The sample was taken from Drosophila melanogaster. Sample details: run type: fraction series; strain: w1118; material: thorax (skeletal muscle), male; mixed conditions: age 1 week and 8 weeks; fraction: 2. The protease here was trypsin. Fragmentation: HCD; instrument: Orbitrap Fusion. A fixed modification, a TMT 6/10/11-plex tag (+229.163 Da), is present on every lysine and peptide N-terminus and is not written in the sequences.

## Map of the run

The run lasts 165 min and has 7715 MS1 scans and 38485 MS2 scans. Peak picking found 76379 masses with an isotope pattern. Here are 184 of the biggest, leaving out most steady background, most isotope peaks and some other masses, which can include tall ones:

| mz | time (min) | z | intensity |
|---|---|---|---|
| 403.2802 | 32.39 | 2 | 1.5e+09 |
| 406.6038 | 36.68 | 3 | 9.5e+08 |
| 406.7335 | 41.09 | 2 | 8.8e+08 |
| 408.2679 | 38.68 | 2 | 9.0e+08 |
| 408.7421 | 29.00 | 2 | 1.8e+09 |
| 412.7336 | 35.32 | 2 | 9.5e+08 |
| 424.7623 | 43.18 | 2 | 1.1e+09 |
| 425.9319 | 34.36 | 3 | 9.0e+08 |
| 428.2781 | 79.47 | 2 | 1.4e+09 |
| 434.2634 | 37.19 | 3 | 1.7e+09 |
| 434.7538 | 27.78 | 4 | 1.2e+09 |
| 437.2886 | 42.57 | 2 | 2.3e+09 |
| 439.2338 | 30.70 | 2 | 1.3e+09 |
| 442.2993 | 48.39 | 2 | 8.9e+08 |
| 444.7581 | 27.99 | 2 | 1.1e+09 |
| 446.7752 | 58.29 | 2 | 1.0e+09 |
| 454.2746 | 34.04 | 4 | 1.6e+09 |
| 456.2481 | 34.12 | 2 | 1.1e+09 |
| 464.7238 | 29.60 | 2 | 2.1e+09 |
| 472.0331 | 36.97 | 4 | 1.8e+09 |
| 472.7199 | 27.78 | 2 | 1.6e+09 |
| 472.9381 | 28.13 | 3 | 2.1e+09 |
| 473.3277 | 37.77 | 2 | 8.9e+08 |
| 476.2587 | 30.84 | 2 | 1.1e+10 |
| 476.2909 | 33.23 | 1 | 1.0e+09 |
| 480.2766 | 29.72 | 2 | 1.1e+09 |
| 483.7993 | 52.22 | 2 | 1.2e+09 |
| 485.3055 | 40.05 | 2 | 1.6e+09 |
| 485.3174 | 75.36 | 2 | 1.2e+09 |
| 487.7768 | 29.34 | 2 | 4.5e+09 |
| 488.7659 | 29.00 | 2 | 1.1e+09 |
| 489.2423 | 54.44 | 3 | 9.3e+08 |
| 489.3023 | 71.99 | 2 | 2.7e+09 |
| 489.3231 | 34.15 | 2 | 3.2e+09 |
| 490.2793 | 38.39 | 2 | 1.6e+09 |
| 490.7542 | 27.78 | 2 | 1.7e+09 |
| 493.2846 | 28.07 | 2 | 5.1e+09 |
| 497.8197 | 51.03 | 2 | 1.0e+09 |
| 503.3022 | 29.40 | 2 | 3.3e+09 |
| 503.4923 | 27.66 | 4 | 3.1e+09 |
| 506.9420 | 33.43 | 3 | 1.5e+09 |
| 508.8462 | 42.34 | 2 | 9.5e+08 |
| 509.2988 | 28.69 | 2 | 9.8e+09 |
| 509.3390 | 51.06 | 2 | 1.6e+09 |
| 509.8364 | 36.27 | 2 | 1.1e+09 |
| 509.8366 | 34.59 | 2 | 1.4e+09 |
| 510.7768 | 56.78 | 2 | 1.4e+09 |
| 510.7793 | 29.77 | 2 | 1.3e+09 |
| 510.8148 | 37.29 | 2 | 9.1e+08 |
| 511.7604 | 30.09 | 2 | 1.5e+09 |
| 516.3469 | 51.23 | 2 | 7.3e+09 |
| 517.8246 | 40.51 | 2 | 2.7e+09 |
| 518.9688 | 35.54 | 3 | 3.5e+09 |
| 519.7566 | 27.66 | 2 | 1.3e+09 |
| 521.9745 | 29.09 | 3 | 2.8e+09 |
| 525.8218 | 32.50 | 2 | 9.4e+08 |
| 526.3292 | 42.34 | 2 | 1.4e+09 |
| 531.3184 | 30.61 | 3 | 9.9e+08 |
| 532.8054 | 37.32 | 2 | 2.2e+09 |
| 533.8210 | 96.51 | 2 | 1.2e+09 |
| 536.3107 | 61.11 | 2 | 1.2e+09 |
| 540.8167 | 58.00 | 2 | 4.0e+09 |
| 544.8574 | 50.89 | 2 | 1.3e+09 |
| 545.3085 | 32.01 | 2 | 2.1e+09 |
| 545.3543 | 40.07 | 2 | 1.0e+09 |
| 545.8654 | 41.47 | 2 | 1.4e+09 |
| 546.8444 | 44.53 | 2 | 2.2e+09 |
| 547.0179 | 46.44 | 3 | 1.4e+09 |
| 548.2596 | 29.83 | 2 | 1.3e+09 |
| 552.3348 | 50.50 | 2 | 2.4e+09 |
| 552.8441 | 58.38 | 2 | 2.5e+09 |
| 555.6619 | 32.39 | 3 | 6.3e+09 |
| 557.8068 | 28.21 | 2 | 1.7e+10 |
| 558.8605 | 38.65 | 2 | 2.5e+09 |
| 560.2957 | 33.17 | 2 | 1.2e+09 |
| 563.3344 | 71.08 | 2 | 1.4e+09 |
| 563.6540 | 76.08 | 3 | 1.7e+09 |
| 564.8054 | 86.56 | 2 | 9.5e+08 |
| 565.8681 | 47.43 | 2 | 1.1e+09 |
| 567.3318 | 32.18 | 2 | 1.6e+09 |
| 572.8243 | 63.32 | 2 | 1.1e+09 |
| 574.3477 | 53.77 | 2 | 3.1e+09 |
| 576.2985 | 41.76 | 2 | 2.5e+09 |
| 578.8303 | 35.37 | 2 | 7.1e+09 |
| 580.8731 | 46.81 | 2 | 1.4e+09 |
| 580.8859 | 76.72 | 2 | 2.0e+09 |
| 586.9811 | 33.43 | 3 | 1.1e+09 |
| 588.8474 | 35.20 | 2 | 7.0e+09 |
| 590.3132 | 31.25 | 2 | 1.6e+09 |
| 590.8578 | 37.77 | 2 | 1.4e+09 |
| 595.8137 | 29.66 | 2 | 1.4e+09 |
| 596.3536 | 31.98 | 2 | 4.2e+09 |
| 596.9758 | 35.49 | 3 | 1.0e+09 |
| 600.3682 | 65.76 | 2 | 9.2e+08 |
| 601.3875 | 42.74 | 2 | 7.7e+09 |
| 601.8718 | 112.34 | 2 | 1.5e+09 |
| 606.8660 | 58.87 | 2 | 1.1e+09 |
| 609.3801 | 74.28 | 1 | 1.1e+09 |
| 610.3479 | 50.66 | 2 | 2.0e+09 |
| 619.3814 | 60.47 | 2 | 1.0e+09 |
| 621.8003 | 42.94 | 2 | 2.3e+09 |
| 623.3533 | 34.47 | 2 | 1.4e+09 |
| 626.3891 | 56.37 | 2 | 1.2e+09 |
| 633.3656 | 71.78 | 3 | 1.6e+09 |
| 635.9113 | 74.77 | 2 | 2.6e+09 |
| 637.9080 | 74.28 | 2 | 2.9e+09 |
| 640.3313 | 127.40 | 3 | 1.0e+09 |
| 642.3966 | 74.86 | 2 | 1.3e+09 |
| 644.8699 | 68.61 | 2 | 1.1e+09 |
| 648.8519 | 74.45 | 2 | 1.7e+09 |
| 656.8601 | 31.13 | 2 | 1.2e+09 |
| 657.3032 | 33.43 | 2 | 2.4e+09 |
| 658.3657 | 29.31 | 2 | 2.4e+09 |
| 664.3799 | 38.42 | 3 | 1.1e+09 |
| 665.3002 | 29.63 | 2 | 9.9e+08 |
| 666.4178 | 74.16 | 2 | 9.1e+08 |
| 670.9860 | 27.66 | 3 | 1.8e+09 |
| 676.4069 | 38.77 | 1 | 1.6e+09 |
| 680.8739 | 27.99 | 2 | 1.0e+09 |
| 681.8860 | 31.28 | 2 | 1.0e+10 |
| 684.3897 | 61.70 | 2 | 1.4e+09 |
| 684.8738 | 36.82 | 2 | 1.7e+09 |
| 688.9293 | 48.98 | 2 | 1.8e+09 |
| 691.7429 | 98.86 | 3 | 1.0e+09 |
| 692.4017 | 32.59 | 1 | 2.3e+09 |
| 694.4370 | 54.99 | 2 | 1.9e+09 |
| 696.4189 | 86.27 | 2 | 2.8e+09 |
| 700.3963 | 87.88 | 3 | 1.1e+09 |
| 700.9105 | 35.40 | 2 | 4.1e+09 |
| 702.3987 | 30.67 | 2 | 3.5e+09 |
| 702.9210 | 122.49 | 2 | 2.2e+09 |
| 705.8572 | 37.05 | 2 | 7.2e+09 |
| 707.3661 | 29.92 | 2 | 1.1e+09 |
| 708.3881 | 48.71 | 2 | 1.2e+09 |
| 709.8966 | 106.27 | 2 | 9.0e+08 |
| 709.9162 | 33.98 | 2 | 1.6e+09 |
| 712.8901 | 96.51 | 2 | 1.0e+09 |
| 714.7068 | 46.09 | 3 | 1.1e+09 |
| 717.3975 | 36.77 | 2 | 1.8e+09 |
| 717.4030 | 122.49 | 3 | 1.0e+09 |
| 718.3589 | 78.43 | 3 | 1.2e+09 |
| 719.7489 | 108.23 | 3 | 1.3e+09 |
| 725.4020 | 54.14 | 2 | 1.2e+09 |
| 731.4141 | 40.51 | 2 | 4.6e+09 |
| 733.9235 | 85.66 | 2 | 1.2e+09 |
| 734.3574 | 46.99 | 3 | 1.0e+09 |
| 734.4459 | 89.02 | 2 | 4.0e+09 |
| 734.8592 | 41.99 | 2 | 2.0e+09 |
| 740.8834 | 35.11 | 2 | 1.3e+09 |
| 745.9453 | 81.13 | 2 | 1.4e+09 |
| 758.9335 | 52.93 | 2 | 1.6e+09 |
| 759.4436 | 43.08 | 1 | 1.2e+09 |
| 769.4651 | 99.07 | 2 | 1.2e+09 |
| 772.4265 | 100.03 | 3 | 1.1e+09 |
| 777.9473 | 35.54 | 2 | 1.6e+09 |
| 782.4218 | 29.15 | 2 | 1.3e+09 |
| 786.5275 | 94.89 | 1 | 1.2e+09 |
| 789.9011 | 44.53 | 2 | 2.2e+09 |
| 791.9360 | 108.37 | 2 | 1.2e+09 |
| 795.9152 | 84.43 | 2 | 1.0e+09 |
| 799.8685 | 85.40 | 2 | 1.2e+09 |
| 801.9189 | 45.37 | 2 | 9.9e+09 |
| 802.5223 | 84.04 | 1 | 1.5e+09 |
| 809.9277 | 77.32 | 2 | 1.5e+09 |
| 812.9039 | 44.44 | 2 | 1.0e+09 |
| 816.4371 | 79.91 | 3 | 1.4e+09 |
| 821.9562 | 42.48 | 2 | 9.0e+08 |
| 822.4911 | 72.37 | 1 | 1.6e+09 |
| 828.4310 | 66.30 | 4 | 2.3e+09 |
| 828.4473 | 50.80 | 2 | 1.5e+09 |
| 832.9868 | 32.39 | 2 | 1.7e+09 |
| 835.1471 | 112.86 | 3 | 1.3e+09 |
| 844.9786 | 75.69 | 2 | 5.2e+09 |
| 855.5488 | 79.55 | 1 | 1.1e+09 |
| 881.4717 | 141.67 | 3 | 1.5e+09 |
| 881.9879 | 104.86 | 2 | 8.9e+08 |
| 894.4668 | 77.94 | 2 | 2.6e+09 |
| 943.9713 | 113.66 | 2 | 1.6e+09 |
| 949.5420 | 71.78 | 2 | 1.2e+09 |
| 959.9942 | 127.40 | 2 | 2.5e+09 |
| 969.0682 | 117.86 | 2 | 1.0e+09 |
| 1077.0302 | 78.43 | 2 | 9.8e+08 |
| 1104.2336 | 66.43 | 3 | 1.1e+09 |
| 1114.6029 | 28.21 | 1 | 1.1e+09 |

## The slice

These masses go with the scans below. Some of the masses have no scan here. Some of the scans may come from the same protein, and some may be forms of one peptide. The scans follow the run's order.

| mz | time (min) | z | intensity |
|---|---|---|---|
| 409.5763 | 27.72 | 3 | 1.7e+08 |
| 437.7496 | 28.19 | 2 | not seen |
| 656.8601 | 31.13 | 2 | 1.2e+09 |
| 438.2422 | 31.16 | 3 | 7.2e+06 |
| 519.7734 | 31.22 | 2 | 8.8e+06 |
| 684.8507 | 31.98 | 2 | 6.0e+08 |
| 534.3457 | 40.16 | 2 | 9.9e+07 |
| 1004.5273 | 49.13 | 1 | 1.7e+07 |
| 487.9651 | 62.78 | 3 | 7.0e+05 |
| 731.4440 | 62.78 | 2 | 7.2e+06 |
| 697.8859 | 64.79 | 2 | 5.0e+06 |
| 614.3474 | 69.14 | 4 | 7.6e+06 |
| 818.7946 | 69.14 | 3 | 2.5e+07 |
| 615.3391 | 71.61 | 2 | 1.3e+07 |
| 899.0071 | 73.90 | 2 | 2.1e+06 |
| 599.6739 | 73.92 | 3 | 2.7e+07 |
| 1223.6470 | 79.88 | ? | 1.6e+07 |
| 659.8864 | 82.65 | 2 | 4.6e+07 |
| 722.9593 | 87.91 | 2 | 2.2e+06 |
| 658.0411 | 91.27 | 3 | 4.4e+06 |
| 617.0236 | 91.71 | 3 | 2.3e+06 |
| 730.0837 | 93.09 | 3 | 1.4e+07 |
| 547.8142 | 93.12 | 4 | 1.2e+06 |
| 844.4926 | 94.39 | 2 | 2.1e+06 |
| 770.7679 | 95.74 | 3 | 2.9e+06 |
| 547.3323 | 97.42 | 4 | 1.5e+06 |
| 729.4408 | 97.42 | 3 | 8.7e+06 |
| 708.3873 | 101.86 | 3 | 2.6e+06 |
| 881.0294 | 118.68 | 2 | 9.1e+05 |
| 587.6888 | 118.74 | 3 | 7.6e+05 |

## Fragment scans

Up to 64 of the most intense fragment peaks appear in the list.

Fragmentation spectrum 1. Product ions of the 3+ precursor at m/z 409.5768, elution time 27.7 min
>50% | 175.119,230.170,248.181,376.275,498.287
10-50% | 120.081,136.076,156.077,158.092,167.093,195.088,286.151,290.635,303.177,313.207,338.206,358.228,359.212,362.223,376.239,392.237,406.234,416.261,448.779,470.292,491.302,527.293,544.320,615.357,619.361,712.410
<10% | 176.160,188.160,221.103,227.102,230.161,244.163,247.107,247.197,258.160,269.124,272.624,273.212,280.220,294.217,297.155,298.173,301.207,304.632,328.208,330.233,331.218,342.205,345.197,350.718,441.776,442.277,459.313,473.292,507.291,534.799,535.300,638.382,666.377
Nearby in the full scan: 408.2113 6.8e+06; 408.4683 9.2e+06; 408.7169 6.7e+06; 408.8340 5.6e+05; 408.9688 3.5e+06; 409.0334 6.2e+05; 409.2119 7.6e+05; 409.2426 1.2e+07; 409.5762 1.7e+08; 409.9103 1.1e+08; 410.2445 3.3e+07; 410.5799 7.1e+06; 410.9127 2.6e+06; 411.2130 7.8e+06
First choice: ERPAQLQR (confidence 99%)
From: Uncharacterized protein, isoform A (CG32950, Q9VBC1)
Annotated peaks: y1 +R = 175.119; y2 +Q = 303.177; y3 +L = 416.261; y4 +Q = 544.320; y5 +A = 615.357; y6 +P = 712.410; b1 +E = 359.212; b2++ +R = 258.160; b4++ +PA = 342.205; b5++ +Q = 406.234; y1-NH3 = 158.092; y2-NH3 = 286.151; y4-NH3 = 527.293; b2-NH3 = 498.287; b3-NH3++ = 298.173; b4-NH3 = 666.377; a1 = 331.218; int. PAQ = 297.155; cleaved tag = 230.170

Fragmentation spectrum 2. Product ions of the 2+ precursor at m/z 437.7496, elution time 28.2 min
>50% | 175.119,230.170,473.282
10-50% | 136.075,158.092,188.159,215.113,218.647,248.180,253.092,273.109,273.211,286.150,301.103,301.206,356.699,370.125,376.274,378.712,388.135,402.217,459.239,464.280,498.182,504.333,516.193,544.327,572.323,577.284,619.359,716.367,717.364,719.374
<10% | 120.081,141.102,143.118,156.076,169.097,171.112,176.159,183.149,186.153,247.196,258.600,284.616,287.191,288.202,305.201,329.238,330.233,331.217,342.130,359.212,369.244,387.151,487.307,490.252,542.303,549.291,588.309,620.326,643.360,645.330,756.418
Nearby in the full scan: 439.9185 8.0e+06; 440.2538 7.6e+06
First choice: GDGIAGR (confidence 99%)
From: 2-oxoisovalerate dehydrogenase subunit alpha (Bckdha, Q9VHB8)
Annotated peaks: y1 +R = 175.119; y5 = 473.282; y6 +D = 588.309; b1 +G = 287.191; b2 +D = 402.217; b3 +G = 459.239; b4 +I = 572.323; b5 +A = 643.360; y1-NH3 = 158.092; y2-NH3 = 215.113; y3-NH3 = 286.150; a4 = 544.327; cleaved tag = 230.170

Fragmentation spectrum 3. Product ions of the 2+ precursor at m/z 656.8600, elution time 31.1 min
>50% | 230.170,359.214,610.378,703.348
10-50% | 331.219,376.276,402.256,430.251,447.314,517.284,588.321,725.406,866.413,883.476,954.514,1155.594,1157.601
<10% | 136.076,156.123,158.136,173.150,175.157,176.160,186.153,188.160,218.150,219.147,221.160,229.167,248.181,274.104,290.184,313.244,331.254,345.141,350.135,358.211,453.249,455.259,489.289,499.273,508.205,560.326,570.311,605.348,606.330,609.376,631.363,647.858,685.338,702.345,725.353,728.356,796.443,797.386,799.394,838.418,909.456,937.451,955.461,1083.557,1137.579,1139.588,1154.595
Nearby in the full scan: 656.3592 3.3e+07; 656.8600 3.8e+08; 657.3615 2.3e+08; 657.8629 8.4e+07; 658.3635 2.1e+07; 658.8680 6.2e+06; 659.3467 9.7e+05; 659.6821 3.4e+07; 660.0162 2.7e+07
First choice: EASADYAK (confidence 99%)
From: Small ribosomal subunit protein eS6 (RpS6, P29327)
Annotated peaks: y1 +K = 376.276; y2 +A = 447.314; y3 +Y = 610.378; y4 +D = 725.406; y5 +A = 796.443; y6 +S = 883.476; y7 +A = 954.514; b1 +E = 359.214; b2 +A = 430.251; b3 +S = 517.284; b4 +A = 588.321; b5 +D = 703.348; b6 +Y = 866.413; b7 +A = 937.451; b3-H2O = 499.273; b4-H2O = 570.311; b5-H2O = 685.338; a1 = 331.219; a2 = 402.256; a3 = 489.289; a4 = 560.326; a6 = 838.418; a7 = 909.456; precursor-H2O++ = 647.858; int. SAD = 274.104; int. ASAD = 345.141; int. ADY = 350.135; imm. Y = 136.076; cleaved tag = 230.170

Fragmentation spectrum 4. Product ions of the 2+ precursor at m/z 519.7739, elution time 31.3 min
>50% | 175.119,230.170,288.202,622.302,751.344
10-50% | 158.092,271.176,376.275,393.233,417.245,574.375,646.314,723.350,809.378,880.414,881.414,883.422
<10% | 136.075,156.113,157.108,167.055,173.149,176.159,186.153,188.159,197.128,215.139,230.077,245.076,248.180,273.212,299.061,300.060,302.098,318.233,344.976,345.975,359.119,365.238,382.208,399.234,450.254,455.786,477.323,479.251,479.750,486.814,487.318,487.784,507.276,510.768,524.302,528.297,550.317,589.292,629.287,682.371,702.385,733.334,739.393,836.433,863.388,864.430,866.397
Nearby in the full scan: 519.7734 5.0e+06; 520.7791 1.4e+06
First choice: YGGDELR (confidence 99%)
From: Ubiquitin carboxyl-terminal hydrolase 47 (Usp47, Q24574)
Annotated peaks: y1 +R = 175.119; y2 +L = 288.202; y3 +E = 417.245; y5 +GD = 589.292; y6 +G = 646.314; b1 +Y = 393.233; b2 +G = 450.254; b3 +G = 507.276; b4 +D = 622.302; b5 +E = 751.344; b6 +L = 864.430; y1-H2O = 157.108; y1-NH3 = 158.092; y2-NH3 = 271.176; y3-H2O = 399.234; y6-NH3 = 629.287; b5-H2O = 733.334; a1 = 365.238; a5 = 723.350; a6 = 836.433; precursor-H2O++ = 510.768; int. GGD = 230.077; int. DE = 245.076; int. GDE = 302.098; int. GGDE = 359.119; imm. Y = 136.075; cleaved tag = 230.170

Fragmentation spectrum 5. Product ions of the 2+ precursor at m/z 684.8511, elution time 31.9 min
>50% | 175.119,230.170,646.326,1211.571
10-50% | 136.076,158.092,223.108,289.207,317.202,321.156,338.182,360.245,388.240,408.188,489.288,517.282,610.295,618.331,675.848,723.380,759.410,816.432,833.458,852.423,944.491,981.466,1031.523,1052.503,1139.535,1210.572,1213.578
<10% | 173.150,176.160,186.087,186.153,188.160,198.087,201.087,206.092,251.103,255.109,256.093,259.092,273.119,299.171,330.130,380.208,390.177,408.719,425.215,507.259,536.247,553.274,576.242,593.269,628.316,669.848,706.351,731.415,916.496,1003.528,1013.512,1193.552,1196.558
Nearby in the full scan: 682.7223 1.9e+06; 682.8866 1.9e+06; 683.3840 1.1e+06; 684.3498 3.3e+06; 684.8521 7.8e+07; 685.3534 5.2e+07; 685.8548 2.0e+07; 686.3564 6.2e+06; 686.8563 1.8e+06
First choice: SAEELGQSYR (confidence 99%)
From: Uncharacterized protein, isoform A (CG32950, Q9VBC1)
Annotated peaks: y1 +R = 175.119; y2 +Y = 338.182; y3 +S = 425.215; y4 +Q = 553.274; y5 +G = 610.295; y6 +L = 723.380; y7 +E = 852.423; y8 +E = 981.466; y9 +A = 1052.503; b1 +S = 317.202; b2 +A = 388.240; b3 +E = 517.282; b4 +E = 646.326; b5 +L = 759.410; b6 +G = 816.432; b7 +Q = 944.491; b8 +S = 1031.523; y1-NH3 = 158.092; y2-NH3 = 321.156; y3-NH3 = 408.188; y4-NH3 = 536.247; y5-NH3 = 593.269; y6-NH3 = 706.351; b4-H2O = 628.316; b8-H2O = 1013.512; a1 = 289.207; a2 = 360.245; a3 = 489.288; a4 = 618.331; a5 = 731.415; a7 = 916.496; a8 = 1003.528; precursor-H2O++ = 675.848; int. GQ = 186.087; int. AE = 201.087; int. SY-CO = 223.108; int. SY = 251.103; int. GQS-H2O = 255.109; int. EE = 259.092; int. GQS = 273.119; int. LGQ = 299.171; int. AEE = 330.130; imm. Y = 136.076; cleaved tag = 230.170

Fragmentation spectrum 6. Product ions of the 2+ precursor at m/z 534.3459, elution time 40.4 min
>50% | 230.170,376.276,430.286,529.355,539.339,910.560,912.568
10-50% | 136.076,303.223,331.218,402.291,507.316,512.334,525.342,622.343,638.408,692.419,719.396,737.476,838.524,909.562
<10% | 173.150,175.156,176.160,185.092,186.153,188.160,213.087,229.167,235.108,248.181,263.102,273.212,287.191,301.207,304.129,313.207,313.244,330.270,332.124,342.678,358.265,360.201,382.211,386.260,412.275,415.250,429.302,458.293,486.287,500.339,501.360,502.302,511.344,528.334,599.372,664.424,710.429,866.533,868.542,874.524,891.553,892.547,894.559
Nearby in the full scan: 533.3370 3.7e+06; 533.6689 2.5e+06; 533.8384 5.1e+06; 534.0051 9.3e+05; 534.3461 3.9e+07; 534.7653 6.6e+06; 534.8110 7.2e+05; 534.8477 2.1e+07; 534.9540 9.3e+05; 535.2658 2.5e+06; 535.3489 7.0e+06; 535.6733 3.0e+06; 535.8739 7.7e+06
First choice: no peptide assigned

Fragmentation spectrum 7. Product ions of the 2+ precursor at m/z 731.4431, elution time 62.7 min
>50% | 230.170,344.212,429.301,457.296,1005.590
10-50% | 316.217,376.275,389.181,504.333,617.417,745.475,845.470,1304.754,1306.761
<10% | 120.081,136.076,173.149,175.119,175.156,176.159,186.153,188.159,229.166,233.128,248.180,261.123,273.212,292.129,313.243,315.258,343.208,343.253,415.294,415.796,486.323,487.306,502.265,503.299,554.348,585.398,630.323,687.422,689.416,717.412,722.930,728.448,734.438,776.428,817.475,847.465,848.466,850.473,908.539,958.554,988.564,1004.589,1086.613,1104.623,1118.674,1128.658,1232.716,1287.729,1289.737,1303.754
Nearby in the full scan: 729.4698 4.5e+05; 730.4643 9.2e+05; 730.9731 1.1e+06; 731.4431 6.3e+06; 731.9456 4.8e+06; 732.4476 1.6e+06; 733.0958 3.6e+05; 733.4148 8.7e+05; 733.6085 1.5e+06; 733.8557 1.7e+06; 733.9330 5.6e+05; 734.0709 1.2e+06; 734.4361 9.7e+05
First choice: NIPYQLQK (confidence 99%)
From: Ubiquitin carboxyl-terminal hydrolase 47 (Usp47, Q24574)
Annotated peaks: y1 +K = 376.275; y2 +Q = 504.333; y3 +L = 617.417; y4 +Q = 745.475; y5 +Y = 908.539; y6 +P = 1005.590; y6++ = 503.299; y7 +I = 1118.674; b1 +N = 344.212; b2 +I = 457.296; b3 +P = 554.348; b4 +Y = 717.412; b5 +Q = 845.470; b6 +L = 958.554; b7 +Q = 1086.613; y2-H2O = 486.323; y2-NH3 = 487.306; y4-NH3 = 728.448; y6-NH3 = 988.564; a1 = 316.217; a2 = 429.301; a4 = 689.416; a5 = 817.475; precursor-NH3++ = 722.930; int. PY-CO = 233.128; int. PY = 261.123; int. YQ = 292.129; int. PYQ = 389.181; int. IPYQ = 502.265; int. PYQLQ = 630.323; imm. Y = 136.076; cleaved tag = 230.170

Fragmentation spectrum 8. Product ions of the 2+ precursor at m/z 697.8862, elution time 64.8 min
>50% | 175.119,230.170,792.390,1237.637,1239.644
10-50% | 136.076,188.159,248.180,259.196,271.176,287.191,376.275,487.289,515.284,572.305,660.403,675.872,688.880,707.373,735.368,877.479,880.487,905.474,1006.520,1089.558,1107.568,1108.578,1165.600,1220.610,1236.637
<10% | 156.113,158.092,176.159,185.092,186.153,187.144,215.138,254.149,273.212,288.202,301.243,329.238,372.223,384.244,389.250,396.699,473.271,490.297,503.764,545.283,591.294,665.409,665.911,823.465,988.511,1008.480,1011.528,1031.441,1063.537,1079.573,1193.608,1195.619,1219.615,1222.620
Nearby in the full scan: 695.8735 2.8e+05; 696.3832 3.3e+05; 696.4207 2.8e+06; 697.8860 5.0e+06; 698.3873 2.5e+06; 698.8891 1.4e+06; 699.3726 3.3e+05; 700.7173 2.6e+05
First choice: GPMGYGITTIR (confidence 99%)
From: 2-oxoisovalerate dehydrogenase subunit alpha (Bckdha, Q9VHB8)
Annotated peaks: y1 +R = 175.119; y2 +I = 288.202; y3 +T = 389.250; y4 +T = 490.297; y6 +GI = 660.403; y7 +Y = 823.465; y8 +G = 880.487; y9 +M = 1011.528; y10 +P = 1108.578; b1 +G = 287.191; b2 +P = 384.244; b3 +M = 515.284; b4 +G = 572.305; b5 +Y = 735.368; b6 +G = 792.390; b7 +I = 905.474; b8 +T = 1006.520; b9 +T = 1107.568; y1-NH3 = 158.092; y2-NH3 = 271.176; y3-NH3 = 372.223; y4-NH3 = 473.271; b8-H2O = 988.511; b9-H2O = 1089.558; a1 = 259.196; a3 = 487.289; a5 = 707.373; a7 = 877.479; a9 = 1079.573; precursor-H2O++ = 688.880; int. IT-CO = 187.144; int. IT = 215.138; imm. Y = 136.076; cleaved tag = 230.170

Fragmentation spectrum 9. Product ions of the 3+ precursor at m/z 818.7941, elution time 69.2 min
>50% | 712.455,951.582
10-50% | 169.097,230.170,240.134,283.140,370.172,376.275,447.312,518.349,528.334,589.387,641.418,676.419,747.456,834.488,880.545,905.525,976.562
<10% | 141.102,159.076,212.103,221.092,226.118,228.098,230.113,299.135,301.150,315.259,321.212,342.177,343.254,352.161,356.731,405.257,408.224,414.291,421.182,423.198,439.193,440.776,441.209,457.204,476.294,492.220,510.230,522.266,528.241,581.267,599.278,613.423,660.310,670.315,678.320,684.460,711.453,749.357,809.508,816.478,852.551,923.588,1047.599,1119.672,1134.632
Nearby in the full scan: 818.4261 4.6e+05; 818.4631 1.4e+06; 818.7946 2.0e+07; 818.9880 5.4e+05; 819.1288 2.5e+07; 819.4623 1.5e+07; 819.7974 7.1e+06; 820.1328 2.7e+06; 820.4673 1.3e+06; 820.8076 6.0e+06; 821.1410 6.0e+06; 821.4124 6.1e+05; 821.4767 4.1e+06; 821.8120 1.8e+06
First choice: IANLAPAAPAGGSSAAASASAAAK (confidence 99%)
From: Coatomer subunit delta (deltaCOP, Q9W555)
Annotated peaks: y1 +K = 376.275; y2 +A = 447.312; y3 +A = 518.349; y4 +A = 589.387; y5 +S = 676.419; y6 +A = 747.456; y7 +S = 834.488; y8 +A = 905.525; y9 +A = 976.562; y10 +A = 1047.599; y11 +S = 1134.632; b1 +I = 343.254; b2 +A = 414.291; b3 +N = 528.334; b4 +L = 641.418; b5 +A = 712.455; b6 +P = 809.508; b7 +A = 880.545; b8 +A = 951.582; b10 +PA = 1119.672; y7-H2O = 816.478; a1 = 315.259; a4 = 613.423; a5 = 684.460; a7 = 852.551; a8 = 923.588; int. AP-CO = 141.102; int. SA = 159.076; int. AP = 169.097; int. SAA-H2O = 212.103; int. PAG = 226.118; int. SAA = 230.113; int. APA = 240.134; int. PAGG = 283.140; int. SAAA = 301.150; int. PAGGS = 370.172; int. PAAPA = 408.224; int. PAGGSS = 457.204; cleaved tag = 230.170

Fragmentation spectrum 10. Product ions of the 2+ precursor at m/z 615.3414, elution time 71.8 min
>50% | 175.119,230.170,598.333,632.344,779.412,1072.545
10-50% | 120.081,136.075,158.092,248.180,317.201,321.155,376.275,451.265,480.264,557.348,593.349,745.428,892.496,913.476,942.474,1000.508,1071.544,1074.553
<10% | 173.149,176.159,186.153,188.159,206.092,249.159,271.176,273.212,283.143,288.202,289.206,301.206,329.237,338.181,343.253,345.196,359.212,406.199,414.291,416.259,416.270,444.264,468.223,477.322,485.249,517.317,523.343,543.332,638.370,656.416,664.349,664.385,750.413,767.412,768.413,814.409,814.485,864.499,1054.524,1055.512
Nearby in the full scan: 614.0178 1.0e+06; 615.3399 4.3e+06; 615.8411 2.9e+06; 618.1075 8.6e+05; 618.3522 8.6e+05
First choice: SVTDIFYR (confidence 99%)
From: Eukaryotic translation initiation factor 5 (eIF5, Q9VXK6)
Annotated peaks: y1 +R = 175.119; y2 +Y = 338.181; y3 +F = 485.249; y4 +I = 598.333; y6 +TD = 814.409; y7 +V = 913.476; b1 +S = 317.201; b2 +V = 416.270; b3 +T = 517.317; b4 +D = 632.344; b5 +I = 745.428; b6 +F = 892.496; y1-NH3 = 158.092; y2-NH3 = 321.155; y3-NH3 = 468.223; a1 = 289.206; a6 = 864.499; imm. F = 120.081; imm. Y = 136.075; cleaved tag = 230.170

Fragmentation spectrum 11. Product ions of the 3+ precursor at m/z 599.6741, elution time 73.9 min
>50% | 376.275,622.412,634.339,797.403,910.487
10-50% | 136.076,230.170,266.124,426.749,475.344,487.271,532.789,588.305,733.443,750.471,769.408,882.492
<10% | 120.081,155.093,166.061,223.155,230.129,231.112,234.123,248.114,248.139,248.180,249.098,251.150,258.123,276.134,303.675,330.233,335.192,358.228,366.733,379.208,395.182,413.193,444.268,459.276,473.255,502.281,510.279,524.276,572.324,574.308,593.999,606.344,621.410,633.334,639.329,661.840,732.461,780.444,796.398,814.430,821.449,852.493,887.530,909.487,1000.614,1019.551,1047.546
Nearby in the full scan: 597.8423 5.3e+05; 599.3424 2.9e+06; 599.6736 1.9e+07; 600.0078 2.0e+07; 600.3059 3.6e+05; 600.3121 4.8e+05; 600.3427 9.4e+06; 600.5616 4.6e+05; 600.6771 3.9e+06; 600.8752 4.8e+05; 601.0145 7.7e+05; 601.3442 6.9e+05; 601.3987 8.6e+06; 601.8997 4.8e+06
First choice: QEFYLHQFVK (confidence 99%)
From: alpha-glucosidase (Mal-A5, Q5U124)
Annotated peaks: y1 +K = 376.275; y2 +V = 475.344; y3 +F = 622.412; y4 +Q = 750.471; y5 +H = 887.530; y5++ = 444.268; y6 +L = 1000.614; b1 +Q = 358.228; b2 +E = 487.271; b3 +F = 634.339; b4 +Y = 797.403; b5 +L = 910.487; b6 +H = 1047.546; b6++ = 524.276; b7++ +Q = 588.305; b8++ +F = 661.840; y4-H2O = 732.461; y4-NH3 = 733.443; a1 = 330.233; a2 = 459.276; a3 = 606.344; a4 = 769.408; a5 = 882.492; a6 = 1019.551; precursor-NH3+++ = 593.999; int. LH-CO = 223.155; int. QF-CO = 248.139; int. LH = 251.150; int. HQ = 266.124; int. QF = 276.134; int. LHQ = 379.208; int. HQF = 413.193; imm. F = 120.081; imm. Y = 136.076; cleaved tag = 230.170

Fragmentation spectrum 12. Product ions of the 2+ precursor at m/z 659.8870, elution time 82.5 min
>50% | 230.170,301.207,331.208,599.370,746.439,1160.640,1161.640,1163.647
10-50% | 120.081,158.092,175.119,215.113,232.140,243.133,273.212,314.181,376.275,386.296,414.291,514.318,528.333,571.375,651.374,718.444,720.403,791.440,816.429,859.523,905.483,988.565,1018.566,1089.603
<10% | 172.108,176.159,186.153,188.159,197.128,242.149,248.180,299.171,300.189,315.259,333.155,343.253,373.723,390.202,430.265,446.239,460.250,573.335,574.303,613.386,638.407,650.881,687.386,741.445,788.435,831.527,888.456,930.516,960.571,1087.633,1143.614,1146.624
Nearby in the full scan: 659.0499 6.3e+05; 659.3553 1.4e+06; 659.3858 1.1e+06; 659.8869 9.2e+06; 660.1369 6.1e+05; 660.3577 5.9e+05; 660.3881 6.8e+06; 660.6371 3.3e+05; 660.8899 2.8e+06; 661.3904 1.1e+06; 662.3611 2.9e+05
First choice: AINAFIEVGR (confidence 99%)
From: 2-amino-3-ketobutyrate coenzyme A ligase, mitochondrial (Gcat, Q9VTN9)
Annotated peaks: y1 +R = 175.119; y2 +G = 232.140; y3 +V = 331.208; y4 +E = 460.250; y5 +I = 573.335; y6 +F = 720.403; y7 +A = 791.440; y8 +N = 905.483; y9 +I = 1018.566; b1 +A = 301.207; b2 +I = 414.291; b3 +N = 528.333; b4 +A = 599.370; b5 +F = 746.439; b6 +I = 859.523; b7 +E = 988.565; b8 +V = 1087.633; y1-NH3 = 158.092; y2-NH3 = 215.113; y3-NH3 = 314.181; y8-NH3 = 888.456; a1 = 273.212; a2 = 386.296; a4 = 571.375; a5 = 718.444; a6 = 831.527; a7 = 960.571; precursor-H2O++ = 650.881; precursor-NH3++ = 651.374; int. IE = 243.133; int. INA = 299.171; int. NAF = 333.155; int. FIE = 390.202; int. INAF = 446.239; imm. F = 120.081; cleaved tag = 230.170

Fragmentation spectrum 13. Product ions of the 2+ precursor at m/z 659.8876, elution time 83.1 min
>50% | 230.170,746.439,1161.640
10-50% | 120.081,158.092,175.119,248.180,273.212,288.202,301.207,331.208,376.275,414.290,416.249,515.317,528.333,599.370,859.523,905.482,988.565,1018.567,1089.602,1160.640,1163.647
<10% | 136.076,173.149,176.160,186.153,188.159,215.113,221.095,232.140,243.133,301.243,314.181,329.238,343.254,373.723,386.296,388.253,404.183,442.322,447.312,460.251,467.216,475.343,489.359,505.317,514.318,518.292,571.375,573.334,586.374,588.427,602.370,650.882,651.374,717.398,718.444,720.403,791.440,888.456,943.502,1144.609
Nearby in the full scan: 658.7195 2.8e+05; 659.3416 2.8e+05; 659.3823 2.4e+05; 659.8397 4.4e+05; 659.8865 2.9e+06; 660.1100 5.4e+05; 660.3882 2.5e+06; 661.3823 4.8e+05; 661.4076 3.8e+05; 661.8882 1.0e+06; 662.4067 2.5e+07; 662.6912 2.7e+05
Same precursor as scan 12. Shared peaks include scan 12's y2, y3, y4, y5, y6, y7, y8 and y9.
First choice: AINAFIEVGR (confidence 99%)
From: 2-amino-3-ketobutyrate coenzyme A ligase, mitochondrial (Gcat, Q9VTN9)
Annotated peaks: y1 +R = 175.119; y2 +G = 232.140; y3 +V = 331.208; y4 +E = 460.251; y5 +I = 573.334; y6 +F = 720.403; y7 +A = 791.440; y8 +N = 905.482; y9 +I = 1018.567; b1 +A = 301.207; b2 +I = 414.290; b3 +N = 528.333; b4 +A = 599.370; b5 +F = 746.439; b6 +I = 859.523; b7 +E = 988.565; y1-NH3 = 158.092; y2-NH3 = 215.113; y3-NH3 = 314.181; y8-NH3 = 888.456; a1 = 273.212; a2 = 386.296; a4 = 571.375; a5 = 718.444; precursor-H2O++ = 650.882; precursor-NH3++ = 651.374; int. IE = 243.133; imm. F = 120.081; cleaved tag = 230.170

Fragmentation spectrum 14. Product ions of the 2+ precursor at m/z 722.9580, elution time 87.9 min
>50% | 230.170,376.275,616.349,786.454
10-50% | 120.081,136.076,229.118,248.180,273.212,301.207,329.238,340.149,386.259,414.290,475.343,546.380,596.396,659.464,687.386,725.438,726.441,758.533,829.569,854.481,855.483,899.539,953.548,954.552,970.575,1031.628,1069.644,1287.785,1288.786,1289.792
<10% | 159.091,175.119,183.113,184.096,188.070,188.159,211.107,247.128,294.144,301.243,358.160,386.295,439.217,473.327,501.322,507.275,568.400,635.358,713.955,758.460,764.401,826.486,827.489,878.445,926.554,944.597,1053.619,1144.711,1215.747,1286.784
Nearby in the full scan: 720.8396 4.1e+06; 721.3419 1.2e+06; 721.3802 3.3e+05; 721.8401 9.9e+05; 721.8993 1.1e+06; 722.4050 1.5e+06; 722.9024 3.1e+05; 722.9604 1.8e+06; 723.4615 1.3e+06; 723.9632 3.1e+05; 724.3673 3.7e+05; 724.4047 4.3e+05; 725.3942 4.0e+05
First choice: ALSDAVLAVK (confidence 99%)
From: alpha-glucosidase (Mal-A5, Q5U124)
Annotated peaks: y1 +K = 376.275; y2 +V = 475.343; y3 +A = 546.380; y4 +L = 659.464; y5 +V = 758.533; y6 +A = 829.569; y7 +D = 944.597; y8 +S = 1031.628; y9 +L = 1144.711; b1 +A = 301.207; b2 +L = 414.290; b3 +S = 501.322; b4 +D = 616.349; b5 +A = 687.386; b6 +V = 786.454; b7 +L = 899.539; b8 +A = 970.575; b9 +V = 1069.644; a1 = 273.212; a2 = 386.295; a3 = 473.327; a6 = 758.460; precursor-H2O++ = 713.955; cleaved tag = 230.170

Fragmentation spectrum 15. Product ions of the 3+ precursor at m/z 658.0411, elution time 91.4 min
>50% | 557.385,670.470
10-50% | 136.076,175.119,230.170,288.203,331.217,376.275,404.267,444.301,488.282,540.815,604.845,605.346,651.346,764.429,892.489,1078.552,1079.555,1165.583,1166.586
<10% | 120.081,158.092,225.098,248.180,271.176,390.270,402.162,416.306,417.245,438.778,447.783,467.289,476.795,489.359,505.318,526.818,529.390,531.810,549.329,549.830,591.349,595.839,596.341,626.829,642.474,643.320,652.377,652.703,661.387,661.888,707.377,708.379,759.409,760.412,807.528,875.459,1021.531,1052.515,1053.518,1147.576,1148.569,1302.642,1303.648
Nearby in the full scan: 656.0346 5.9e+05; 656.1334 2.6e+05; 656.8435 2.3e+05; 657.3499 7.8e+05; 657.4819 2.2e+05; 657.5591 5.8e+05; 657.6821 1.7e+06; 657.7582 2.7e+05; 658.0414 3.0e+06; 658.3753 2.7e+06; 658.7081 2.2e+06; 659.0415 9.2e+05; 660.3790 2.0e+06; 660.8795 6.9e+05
First choice: TILLHSGEQLYAELR (confidence 99%)
From: Vacuolar protein sorting-associated protein 33A (car, Q9Y1I2)
Annotated peaks: y1 +R = 175.119; y2 +L = 288.203; y3 +E = 417.245; y4 +A = 488.282; y5 +Y = 651.346; y6 +L = 764.429; y7 +Q = 892.489; y8 +E = 1021.531; y9 +G = 1078.552; y10 +S = 1165.583; y11 +H = 1302.642; b1 +T = 331.217; b2 +I = 444.301; b3 +L = 557.385; b4 +L = 670.470; b5 +H = 807.528; b5++ = 404.267; b6++ +S = 447.783; b8++ +GE = 540.815; b9++ +Q = 604.845; b10++ +L = 661.387; y1-NH3 = 158.092; y2-NH3 = 271.176; y7-NH3 = 875.459; y10-H2O = 1147.576; b6-H2O++ = 438.778; b7-H2O++ = 467.289; b8-H2O++ = 531.810; b9-H2O++ = 595.839; a2 = 416.306; a3 = 529.390; a4 = 642.474; int. HS = 225.098; int. SGEQ = 402.162; imm. Y = 136.076; cleaved tag = 230.170; b9-H2O++ 13C = 596.341; b9++ 13C = 605.346; b10++ 13C = 661.888; y9 13C = 1079.555; y10 13C = 1166.586; y11 13C = 1303.648

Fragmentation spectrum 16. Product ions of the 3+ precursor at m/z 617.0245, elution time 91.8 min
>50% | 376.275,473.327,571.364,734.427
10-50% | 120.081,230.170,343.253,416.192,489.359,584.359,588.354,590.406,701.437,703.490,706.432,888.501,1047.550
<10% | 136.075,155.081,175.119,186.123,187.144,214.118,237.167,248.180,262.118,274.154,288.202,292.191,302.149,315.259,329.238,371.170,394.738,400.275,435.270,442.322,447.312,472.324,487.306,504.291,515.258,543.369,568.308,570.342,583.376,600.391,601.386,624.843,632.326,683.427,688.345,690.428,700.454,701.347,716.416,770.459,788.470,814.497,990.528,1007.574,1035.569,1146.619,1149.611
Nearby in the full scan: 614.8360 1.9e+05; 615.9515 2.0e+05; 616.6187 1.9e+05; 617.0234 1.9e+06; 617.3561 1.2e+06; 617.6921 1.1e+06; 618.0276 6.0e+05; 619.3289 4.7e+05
First choice: IVEYPGFNVQPK (confidence 99%)
From: Zinc finger CCHC domain-containing protein 8 homolog (CG4622, Q2PE14)
Annotated peaks: y1 +K = 376.275; y2 +P = 473.327; y2++ = 237.167; y3 +Q = 601.386; y4 +V = 700.454; y5 +N = 814.497; b1 +I = 343.253; b2 +V = 442.322; b3 +E = 571.364; b4 +Y = 734.427; b6 +PG = 888.501; b7 +F = 1035.569; b8 +N = 1149.611; y3-H2O = 583.376; y3-NH3 = 584.359; y4-NH3 = 683.427; b4-H2O = 716.416; a1 = 315.259; a3 = 543.369; a4 = 706.432; a7 = 1007.574; int. PG = 155.081; int. NV-CO = 186.123; int. NV = 214.118; int. FN = 262.118; int. PGF = 302.149; int. PGFN = 416.192; int. PGFNV = 515.258; imm. F = 120.081; imm. Y = 136.075; cleaved tag = 230.170

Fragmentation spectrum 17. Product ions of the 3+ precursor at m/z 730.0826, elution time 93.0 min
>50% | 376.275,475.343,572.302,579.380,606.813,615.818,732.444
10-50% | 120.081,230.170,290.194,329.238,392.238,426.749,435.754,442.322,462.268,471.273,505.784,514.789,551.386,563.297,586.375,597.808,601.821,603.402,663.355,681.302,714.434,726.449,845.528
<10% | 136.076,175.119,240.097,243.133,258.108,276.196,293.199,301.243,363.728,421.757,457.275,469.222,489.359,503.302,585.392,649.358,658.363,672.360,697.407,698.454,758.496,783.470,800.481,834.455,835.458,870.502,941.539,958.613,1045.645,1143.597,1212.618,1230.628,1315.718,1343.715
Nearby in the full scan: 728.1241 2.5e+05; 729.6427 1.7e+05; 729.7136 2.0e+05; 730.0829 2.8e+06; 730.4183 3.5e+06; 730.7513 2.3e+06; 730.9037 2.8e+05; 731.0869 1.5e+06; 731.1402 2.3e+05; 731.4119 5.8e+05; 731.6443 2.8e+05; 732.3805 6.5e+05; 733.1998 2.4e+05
First choice: VLHFGSASDSLIEQVK (confidence 99%)
From: Phosphatidylserine decarboxylase proenzyme, mitochondrial (CG5991-RB, C6TPB6)
Annotated peaks: y1 +K = 376.275; y2 +V = 475.343; y3 +Q = 603.402; y4 +E = 732.444; y5 +I = 845.528; y6 +L = 958.613; y7 +S = 1045.645; b1 +V = 329.238; b2 +L = 442.322; b3 +H = 579.380; b3++ = 290.194; b4 +F = 726.449; b4++ = 363.728; b5 +G = 783.470; b5++ = 392.238; b6 +S = 870.502; b6++ = 435.754; b7 +A = 941.539; b7++ = 471.273; b8++ +S = 514.789; b9 +D = 1143.597; b9++ = 572.302; b10 +S = 1230.628; b10++ = 615.818; b11 +L = 1343.715; b11++ = 672.360; y3-H2O = 585.392; y3-NH3 = 586.375; y4-H2O = 714.434; b6-H2O++ = 426.749; b7-H2O++ = 462.268; b8-H2O++ = 505.784; b9-H2O++ = 563.297; b10-H2O = 1212.618; b10-H2O++ = 606.813; b11-H2O++ = 663.355; a1 = 301.243; a3 = 551.386; a4 = 698.454; a11 = 1315.718; int. EQ-H2O = 240.097; int. IE = 243.133; int. EQ = 258.108; imm. F = 120.081; cleaved tag = 230.170

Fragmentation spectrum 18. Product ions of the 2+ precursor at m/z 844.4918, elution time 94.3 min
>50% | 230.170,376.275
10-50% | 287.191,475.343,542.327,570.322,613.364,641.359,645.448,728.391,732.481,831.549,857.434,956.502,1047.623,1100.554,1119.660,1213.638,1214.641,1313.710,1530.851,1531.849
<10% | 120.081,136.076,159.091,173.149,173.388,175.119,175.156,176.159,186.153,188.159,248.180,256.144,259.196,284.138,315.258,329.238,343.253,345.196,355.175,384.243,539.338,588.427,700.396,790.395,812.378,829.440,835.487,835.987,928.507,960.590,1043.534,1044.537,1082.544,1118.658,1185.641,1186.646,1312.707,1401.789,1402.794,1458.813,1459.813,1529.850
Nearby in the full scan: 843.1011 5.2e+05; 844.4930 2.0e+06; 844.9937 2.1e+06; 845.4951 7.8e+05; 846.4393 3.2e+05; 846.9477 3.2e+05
First choice: GPWASEVSGLVK (confidence 85%); or GPWASEVSGIVK (confidence 10%)
From: Dusky (dy, Q9VYU7)
Annotated peaks (first sequence): y1 +K = 376.275; y2 +V = 475.343; y3 +L = 588.427; y4 +G = 645.448; y5 +S = 732.481; y6 +V = 831.549; y7 +E = 960.590; y8 +S = 1047.623; y9 +A = 1118.658; y11 +PW = 1401.789; b1 +G = 287.191; b2 +P = 384.243; b3 +W = 570.322; b4 +A = 641.359; b5 +S = 728.391; b6 +E = 857.434; b7 +V = 956.502; b8 +S = 1043.534; b9 +G = 1100.554; b10 +L = 1213.638; b11 +V = 1312.707; b9-H2O = 1082.544; a1 = 259.196; a3 = 542.327; a4 = 613.364; a5 = 700.396; a6 = 829.440; a7 = 928.507; a10 = 1185.641; precursor-H2O++ = 835.487; int. PW-CO = 256.144; int. PW = 284.138; int. PWA = 355.175; imm. W = 159.091; cleaved tag = 230.170; precursor-H2O++ 13C = 835.987; b8 13C = 1044.537; y9 13C = 1119.660; a10 13C = 1186.646; b10 13C = 1214.641; b11 13C = 1313.710

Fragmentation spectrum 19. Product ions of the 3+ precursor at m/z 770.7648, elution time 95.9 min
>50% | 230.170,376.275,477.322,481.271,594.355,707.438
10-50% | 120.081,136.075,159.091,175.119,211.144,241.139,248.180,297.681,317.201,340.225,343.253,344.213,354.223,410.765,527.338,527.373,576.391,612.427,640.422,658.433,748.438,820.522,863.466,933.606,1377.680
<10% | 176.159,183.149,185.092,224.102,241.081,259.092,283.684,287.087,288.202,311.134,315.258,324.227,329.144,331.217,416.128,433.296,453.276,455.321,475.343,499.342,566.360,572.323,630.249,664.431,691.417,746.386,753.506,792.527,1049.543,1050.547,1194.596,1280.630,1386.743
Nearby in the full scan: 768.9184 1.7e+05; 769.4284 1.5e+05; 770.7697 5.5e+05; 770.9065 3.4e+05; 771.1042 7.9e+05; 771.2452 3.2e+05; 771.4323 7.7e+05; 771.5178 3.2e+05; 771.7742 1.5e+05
First choice: NHLILLPSGSWDGDVTK (confidence 99%)
From: Ubiquitin carboxyl-terminal hydrolase 47 (Usp47, Q24574)
Annotated peaks: y1 +K = 376.275; y2 +T = 477.322; y3 +V = 576.391; y4 +D = 691.417; y5 +G = 748.438; y6 +D = 863.466; y7 +W = 1049.543; y10 +SGS = 1280.630; y11 +P = 1377.680; b1 +N = 344.213; b2 +H = 481.271; b2++ = 241.139; b3 +L = 594.355; b3++ = 297.681; b4 +I = 707.438; b4++ = 354.223; b5 +L = 820.522; b5++ = 410.765; b6 +L = 933.606; a2 = 453.276; a3 = 566.360; a5 = 792.527; int. LP-CO = 183.149; int. PS = 185.092; int. LP = 211.144; int. LLP = 324.227; int. PSGS = 329.144; int. PSGSWD = 630.249; imm. W = 159.091; cleaved tag = 230.170; y7 13C = 1050.547

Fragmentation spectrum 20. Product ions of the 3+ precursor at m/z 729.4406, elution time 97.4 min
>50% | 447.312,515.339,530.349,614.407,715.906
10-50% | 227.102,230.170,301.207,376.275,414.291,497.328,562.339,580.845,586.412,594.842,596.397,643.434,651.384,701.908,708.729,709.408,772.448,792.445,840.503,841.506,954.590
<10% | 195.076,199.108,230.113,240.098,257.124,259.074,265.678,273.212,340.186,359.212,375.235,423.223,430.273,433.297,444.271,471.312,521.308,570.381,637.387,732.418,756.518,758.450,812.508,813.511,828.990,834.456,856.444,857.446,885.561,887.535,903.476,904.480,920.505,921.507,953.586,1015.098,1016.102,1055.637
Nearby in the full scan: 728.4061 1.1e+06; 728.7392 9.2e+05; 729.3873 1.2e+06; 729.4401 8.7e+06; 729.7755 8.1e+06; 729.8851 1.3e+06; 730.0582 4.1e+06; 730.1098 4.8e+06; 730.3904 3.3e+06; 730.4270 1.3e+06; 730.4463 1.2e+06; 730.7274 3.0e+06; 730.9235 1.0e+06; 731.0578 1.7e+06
First choice: ENGKPGFIELIPGK (confidence 99%)
From: Accessory gland protein Acp63F (Acp63F, O46200)
Annotated peaks: y1 +K = 376.275; y2 +G = 433.297; y3 +P = 530.349; y3++ = 265.678; y4 +I = 643.434; y5 +L = 756.518; y6 +E = 885.561; b1 +E = 359.212; b4 +NGK = 887.535; b4++ = 444.271; b6++ +PG = 521.308; b7++ +F = 594.842; b8++ +I = 651.384; b9++ +E = 715.906; b10++ +L = 772.448; b11++ +I = 828.990; cleaved tag = 230.170

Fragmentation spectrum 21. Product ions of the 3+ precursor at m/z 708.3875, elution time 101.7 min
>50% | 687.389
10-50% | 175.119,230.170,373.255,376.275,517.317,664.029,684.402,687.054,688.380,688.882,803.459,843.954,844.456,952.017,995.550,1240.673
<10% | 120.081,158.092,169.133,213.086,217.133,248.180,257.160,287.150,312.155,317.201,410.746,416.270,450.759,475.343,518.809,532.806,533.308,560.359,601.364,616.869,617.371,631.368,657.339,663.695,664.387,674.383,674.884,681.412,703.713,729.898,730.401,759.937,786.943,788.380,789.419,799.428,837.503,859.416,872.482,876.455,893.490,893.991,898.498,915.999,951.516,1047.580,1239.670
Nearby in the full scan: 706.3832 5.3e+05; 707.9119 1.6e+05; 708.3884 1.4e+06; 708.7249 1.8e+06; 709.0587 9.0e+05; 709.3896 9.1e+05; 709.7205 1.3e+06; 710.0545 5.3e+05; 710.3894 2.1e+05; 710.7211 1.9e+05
First choice: SVTFRPFPVDM[Oxidation]LDVVR (confidence 99%)
From: Dusky (dy, Q9VYU7)
Annotated peaks: y1 +R = 175.119; y3 +VV = 373.255; y5 +LD = 601.364; b1 +S = 317.201; b2 +V = 416.270; b3 +T = 517.317; b4 +F = 664.387; b5++ +R = 410.746; b7++ +PF = 532.806; b10++ +PVD = 688.380; y1-NH3 = 158.092; y2-NH3 = 257.160; y6-CH4SO = 684.402; y7-CH4SO = 799.428; y8-CH4SO = 898.498; y9-CH4SO = 995.550; y11-CH4SO = 1239.670; b5-NH3 = 803.459; b6-NH3++ = 450.759; b7-NH3 = 1047.580; precursor-CH4SO+++ = 687.054; int. PVD = 312.155; imm. F = 120.081; cleaved tag = 230.170; b7++ 13C = 533.308; b10++ 13C = 688.882; y11-CH4SO 13C = 1240.673
Likely also present: SQPDMAIM[Oxidation]AVNTFVK, 3+, precursor 709.38. Ions: y1 = 376.275; y2 = 475.343; b4 = 657.339; b5 = 788.380; y5 = 837.503; b6 = 859.416

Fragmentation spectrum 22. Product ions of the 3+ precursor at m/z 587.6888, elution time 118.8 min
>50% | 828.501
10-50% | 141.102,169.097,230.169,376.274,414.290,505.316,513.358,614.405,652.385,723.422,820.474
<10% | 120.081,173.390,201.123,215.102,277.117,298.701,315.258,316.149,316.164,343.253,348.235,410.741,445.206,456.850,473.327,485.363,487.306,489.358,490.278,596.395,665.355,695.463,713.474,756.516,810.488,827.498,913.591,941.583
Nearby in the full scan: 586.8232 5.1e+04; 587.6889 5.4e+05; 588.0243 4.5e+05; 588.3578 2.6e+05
First choice: IAVTVDIPAFEK (confidence 99%)
From: N-acyl-aliphatic-L-amino acid amidohydrolase (CG6726, Q7JUX5)
Annotated peaks: y1 +K = 376.274; y2 +E = 505.316; y3 +F = 652.385; y4 +A = 723.422; y5 +P = 820.474; y5++ = 410.741; b1 +I = 343.253; b2 +A = 414.290; b3 +V = 513.358; b4 +T = 614.405; b5 +V = 713.474; b6 +D = 828.501; b7 +I = 941.583; y2-H2O = 487.306; b4-H2O = 596.395; b5-H2O = 695.463; b6-H2O = 810.488; a1 = 315.258; a3 = 485.363; a7 = 913.591; int. PA-CO = 141.102; int. PA = 169.097; int. VT = 201.123; int. VD = 215.102; int. FE = 277.117; int. TVD = 316.149; int. PAF = 316.164; int. PAFE = 445.206; imm. F = 120.081; cleaved tag = 230.169

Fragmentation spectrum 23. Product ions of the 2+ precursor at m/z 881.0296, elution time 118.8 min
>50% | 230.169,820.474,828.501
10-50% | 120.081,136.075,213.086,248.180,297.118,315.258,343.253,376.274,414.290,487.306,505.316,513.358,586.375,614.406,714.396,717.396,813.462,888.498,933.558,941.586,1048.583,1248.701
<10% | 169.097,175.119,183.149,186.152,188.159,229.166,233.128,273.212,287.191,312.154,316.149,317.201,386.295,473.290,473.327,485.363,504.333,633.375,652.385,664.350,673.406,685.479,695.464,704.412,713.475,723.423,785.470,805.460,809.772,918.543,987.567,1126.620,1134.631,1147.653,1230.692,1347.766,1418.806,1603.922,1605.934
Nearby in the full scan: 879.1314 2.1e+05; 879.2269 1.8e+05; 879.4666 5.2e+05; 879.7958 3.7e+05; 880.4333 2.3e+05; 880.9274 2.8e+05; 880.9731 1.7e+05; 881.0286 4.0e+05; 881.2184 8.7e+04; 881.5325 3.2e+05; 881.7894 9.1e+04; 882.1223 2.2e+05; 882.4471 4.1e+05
The same neutral mass as scan 22, in a different charge state and at about the same time. Shared peaks include scan 22's b5, b6, b7, y1, y2, y3, y4 and y5.
First choice: IAVTVDIPAFEK (confidence 99%)
From: N-acyl-aliphatic-L-amino acid amidohydrolase (CG6726, Q7JUX5)
Annotated peaks: y1 +K = 376.274; y2 +E = 505.316; y3 +F = 652.385; y4 +A = 723.423; y5 +P = 820.474; y6 +I = 933.558; y7 +D = 1048.583; y8 +V = 1147.653; y9 +T = 1248.701; y10 +V = 1347.766; y11 +A = 1418.806; b1 +I = 343.253; b2 +A = 414.290; b3 +V = 513.358; b4 +T = 614.406; b5 +V = 713.475; b6 +D = 828.501; b7 +I = 941.586; y2-H2O = 487.306; y9-H2O = 1230.692; b5-H2O = 695.464; a1 = 315.258; a2 = 386.295; a3 = 485.363; a5 = 685.479; int. PA = 169.097; int. TVD = 316.149; imm. F = 120.081; cleaved tag = 230.169

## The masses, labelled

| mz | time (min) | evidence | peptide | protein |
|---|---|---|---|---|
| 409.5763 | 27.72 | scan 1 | ERPAQLQR | Uncharacterized protein, isoform A (Q9VBC1) |
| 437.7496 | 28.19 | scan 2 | GDGIAGR | Bckdha |
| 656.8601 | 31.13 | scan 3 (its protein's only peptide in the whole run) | EASADYAK | RpS6 (rests on one peptide) |
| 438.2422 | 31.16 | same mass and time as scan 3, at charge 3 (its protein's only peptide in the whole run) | EASADYAK | RpS6 (rests on one peptide) |
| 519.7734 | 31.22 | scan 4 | YGGDELR | Usp47 |
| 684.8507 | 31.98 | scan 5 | SAEELGQSYR | Uncharacterized protein, isoform A (Q9VBC1) |
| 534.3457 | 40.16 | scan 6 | not assigned | - |
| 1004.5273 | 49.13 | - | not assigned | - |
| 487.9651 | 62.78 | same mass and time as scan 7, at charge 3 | NIPYQLQK | Usp47 |
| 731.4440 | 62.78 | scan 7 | NIPYQLQK | Usp47 |
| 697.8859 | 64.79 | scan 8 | GPMGYGITTIR | Bckdha |
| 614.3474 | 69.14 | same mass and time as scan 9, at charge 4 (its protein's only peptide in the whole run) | IANLAPAAPAGGSSAAASASAAAK | deltaCOP (rests on one peptide) |
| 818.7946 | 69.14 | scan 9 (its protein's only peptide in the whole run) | IANLAPAAPAGGSSAAASASAAAK | deltaCOP (rests on one peptide) |
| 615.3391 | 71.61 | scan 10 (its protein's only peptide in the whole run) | SVTDIFYR | eIF5 (rests on one peptide) |
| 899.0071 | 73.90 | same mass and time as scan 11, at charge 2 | QEFYLHQFVK | Mal-A5 |
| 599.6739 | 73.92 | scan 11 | QEFYLHQFVK | Mal-A5 |
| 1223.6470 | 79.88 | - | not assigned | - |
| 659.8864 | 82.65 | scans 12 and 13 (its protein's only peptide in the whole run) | AINAFIEVGR | Gcat (rests on one peptide) |
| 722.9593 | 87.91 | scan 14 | ALSDAVLAVK | Mal-A5 |
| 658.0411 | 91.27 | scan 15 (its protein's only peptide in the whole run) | TILLHSGEQLYAELR | car (rests on one peptide) |
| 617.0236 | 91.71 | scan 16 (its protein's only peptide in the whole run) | IVEYPGFNVQPK | CG4622 (rests on one peptide) |
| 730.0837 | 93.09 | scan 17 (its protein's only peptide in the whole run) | VLHFGSASDSLIEQVK | Phosphatidylserine decarboxylase proenzyme, mitochondrial (C6TPB6) (rests on one peptide) |
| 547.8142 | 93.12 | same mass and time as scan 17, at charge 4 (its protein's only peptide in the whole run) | VLHFGSASDSLIEQVK | Phosphatidylserine decarboxylase proenzyme, mitochondrial (C6TPB6) (rests on one peptide) |
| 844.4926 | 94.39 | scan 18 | GPWASEVSGLVK | Dusky (Q9VYU7) |
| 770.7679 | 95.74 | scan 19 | NHLILLPSGSWDGDVTK | Usp47 |
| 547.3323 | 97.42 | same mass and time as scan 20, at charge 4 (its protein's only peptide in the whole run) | ENGKPGFIELIPGK | Acp63F (rests on one peptide) |
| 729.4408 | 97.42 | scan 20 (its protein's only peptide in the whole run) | ENGKPGFIELIPGK | Acp63F (rests on one peptide) |
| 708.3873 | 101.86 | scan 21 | SVTFRPFPVDM[Oxidation]LDVVR | Dusky (Q9VYU7) |
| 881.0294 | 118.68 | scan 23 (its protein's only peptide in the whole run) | IAVTVDIPAFEK | N-acyl-aliphatic-L-amino acid amidohydrolase (Q7JUX5) (rests on one peptide) |
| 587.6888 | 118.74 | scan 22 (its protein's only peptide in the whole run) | IAVTVDIPAFEK | N-acyl-aliphatic-L-amino acid amidohydrolase (Q7JUX5) (rests on one peptide) |

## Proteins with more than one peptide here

- Scans 1 and 5: 2 peptides of Uncharacterized protein, isoform A (CG32950, Q9VBC1). These scans cover residues 14-23 and 52-59 of its 93 residues.
- Scans 2 and 8: 2 peptides of 2-oxoisovalerate dehydrogenase subunit alpha (Bckdha, Q9VHB8). These scans cover residues 274-291 of its 439 residues.
- Scans 4, 7 and 19: 3 peptides of Ubiquitin carboxyl-terminal hydrolase 47 (Usp47, Q24574). These scans cover residues 86-102, 355-361 and 437-444 of its 1556 residues.
- Scans 11 and 14: 2 peptides of alpha-glucosidase (Mal-A5, Q5U124). These scans cover residues 198-207 and 517-526 of its 630 residues.
- Scans 18 and 21: 2 peptides of Dusky (dy, Q9VYU7). These scans cover residues 365-380 and 399-410 of its 699 residues.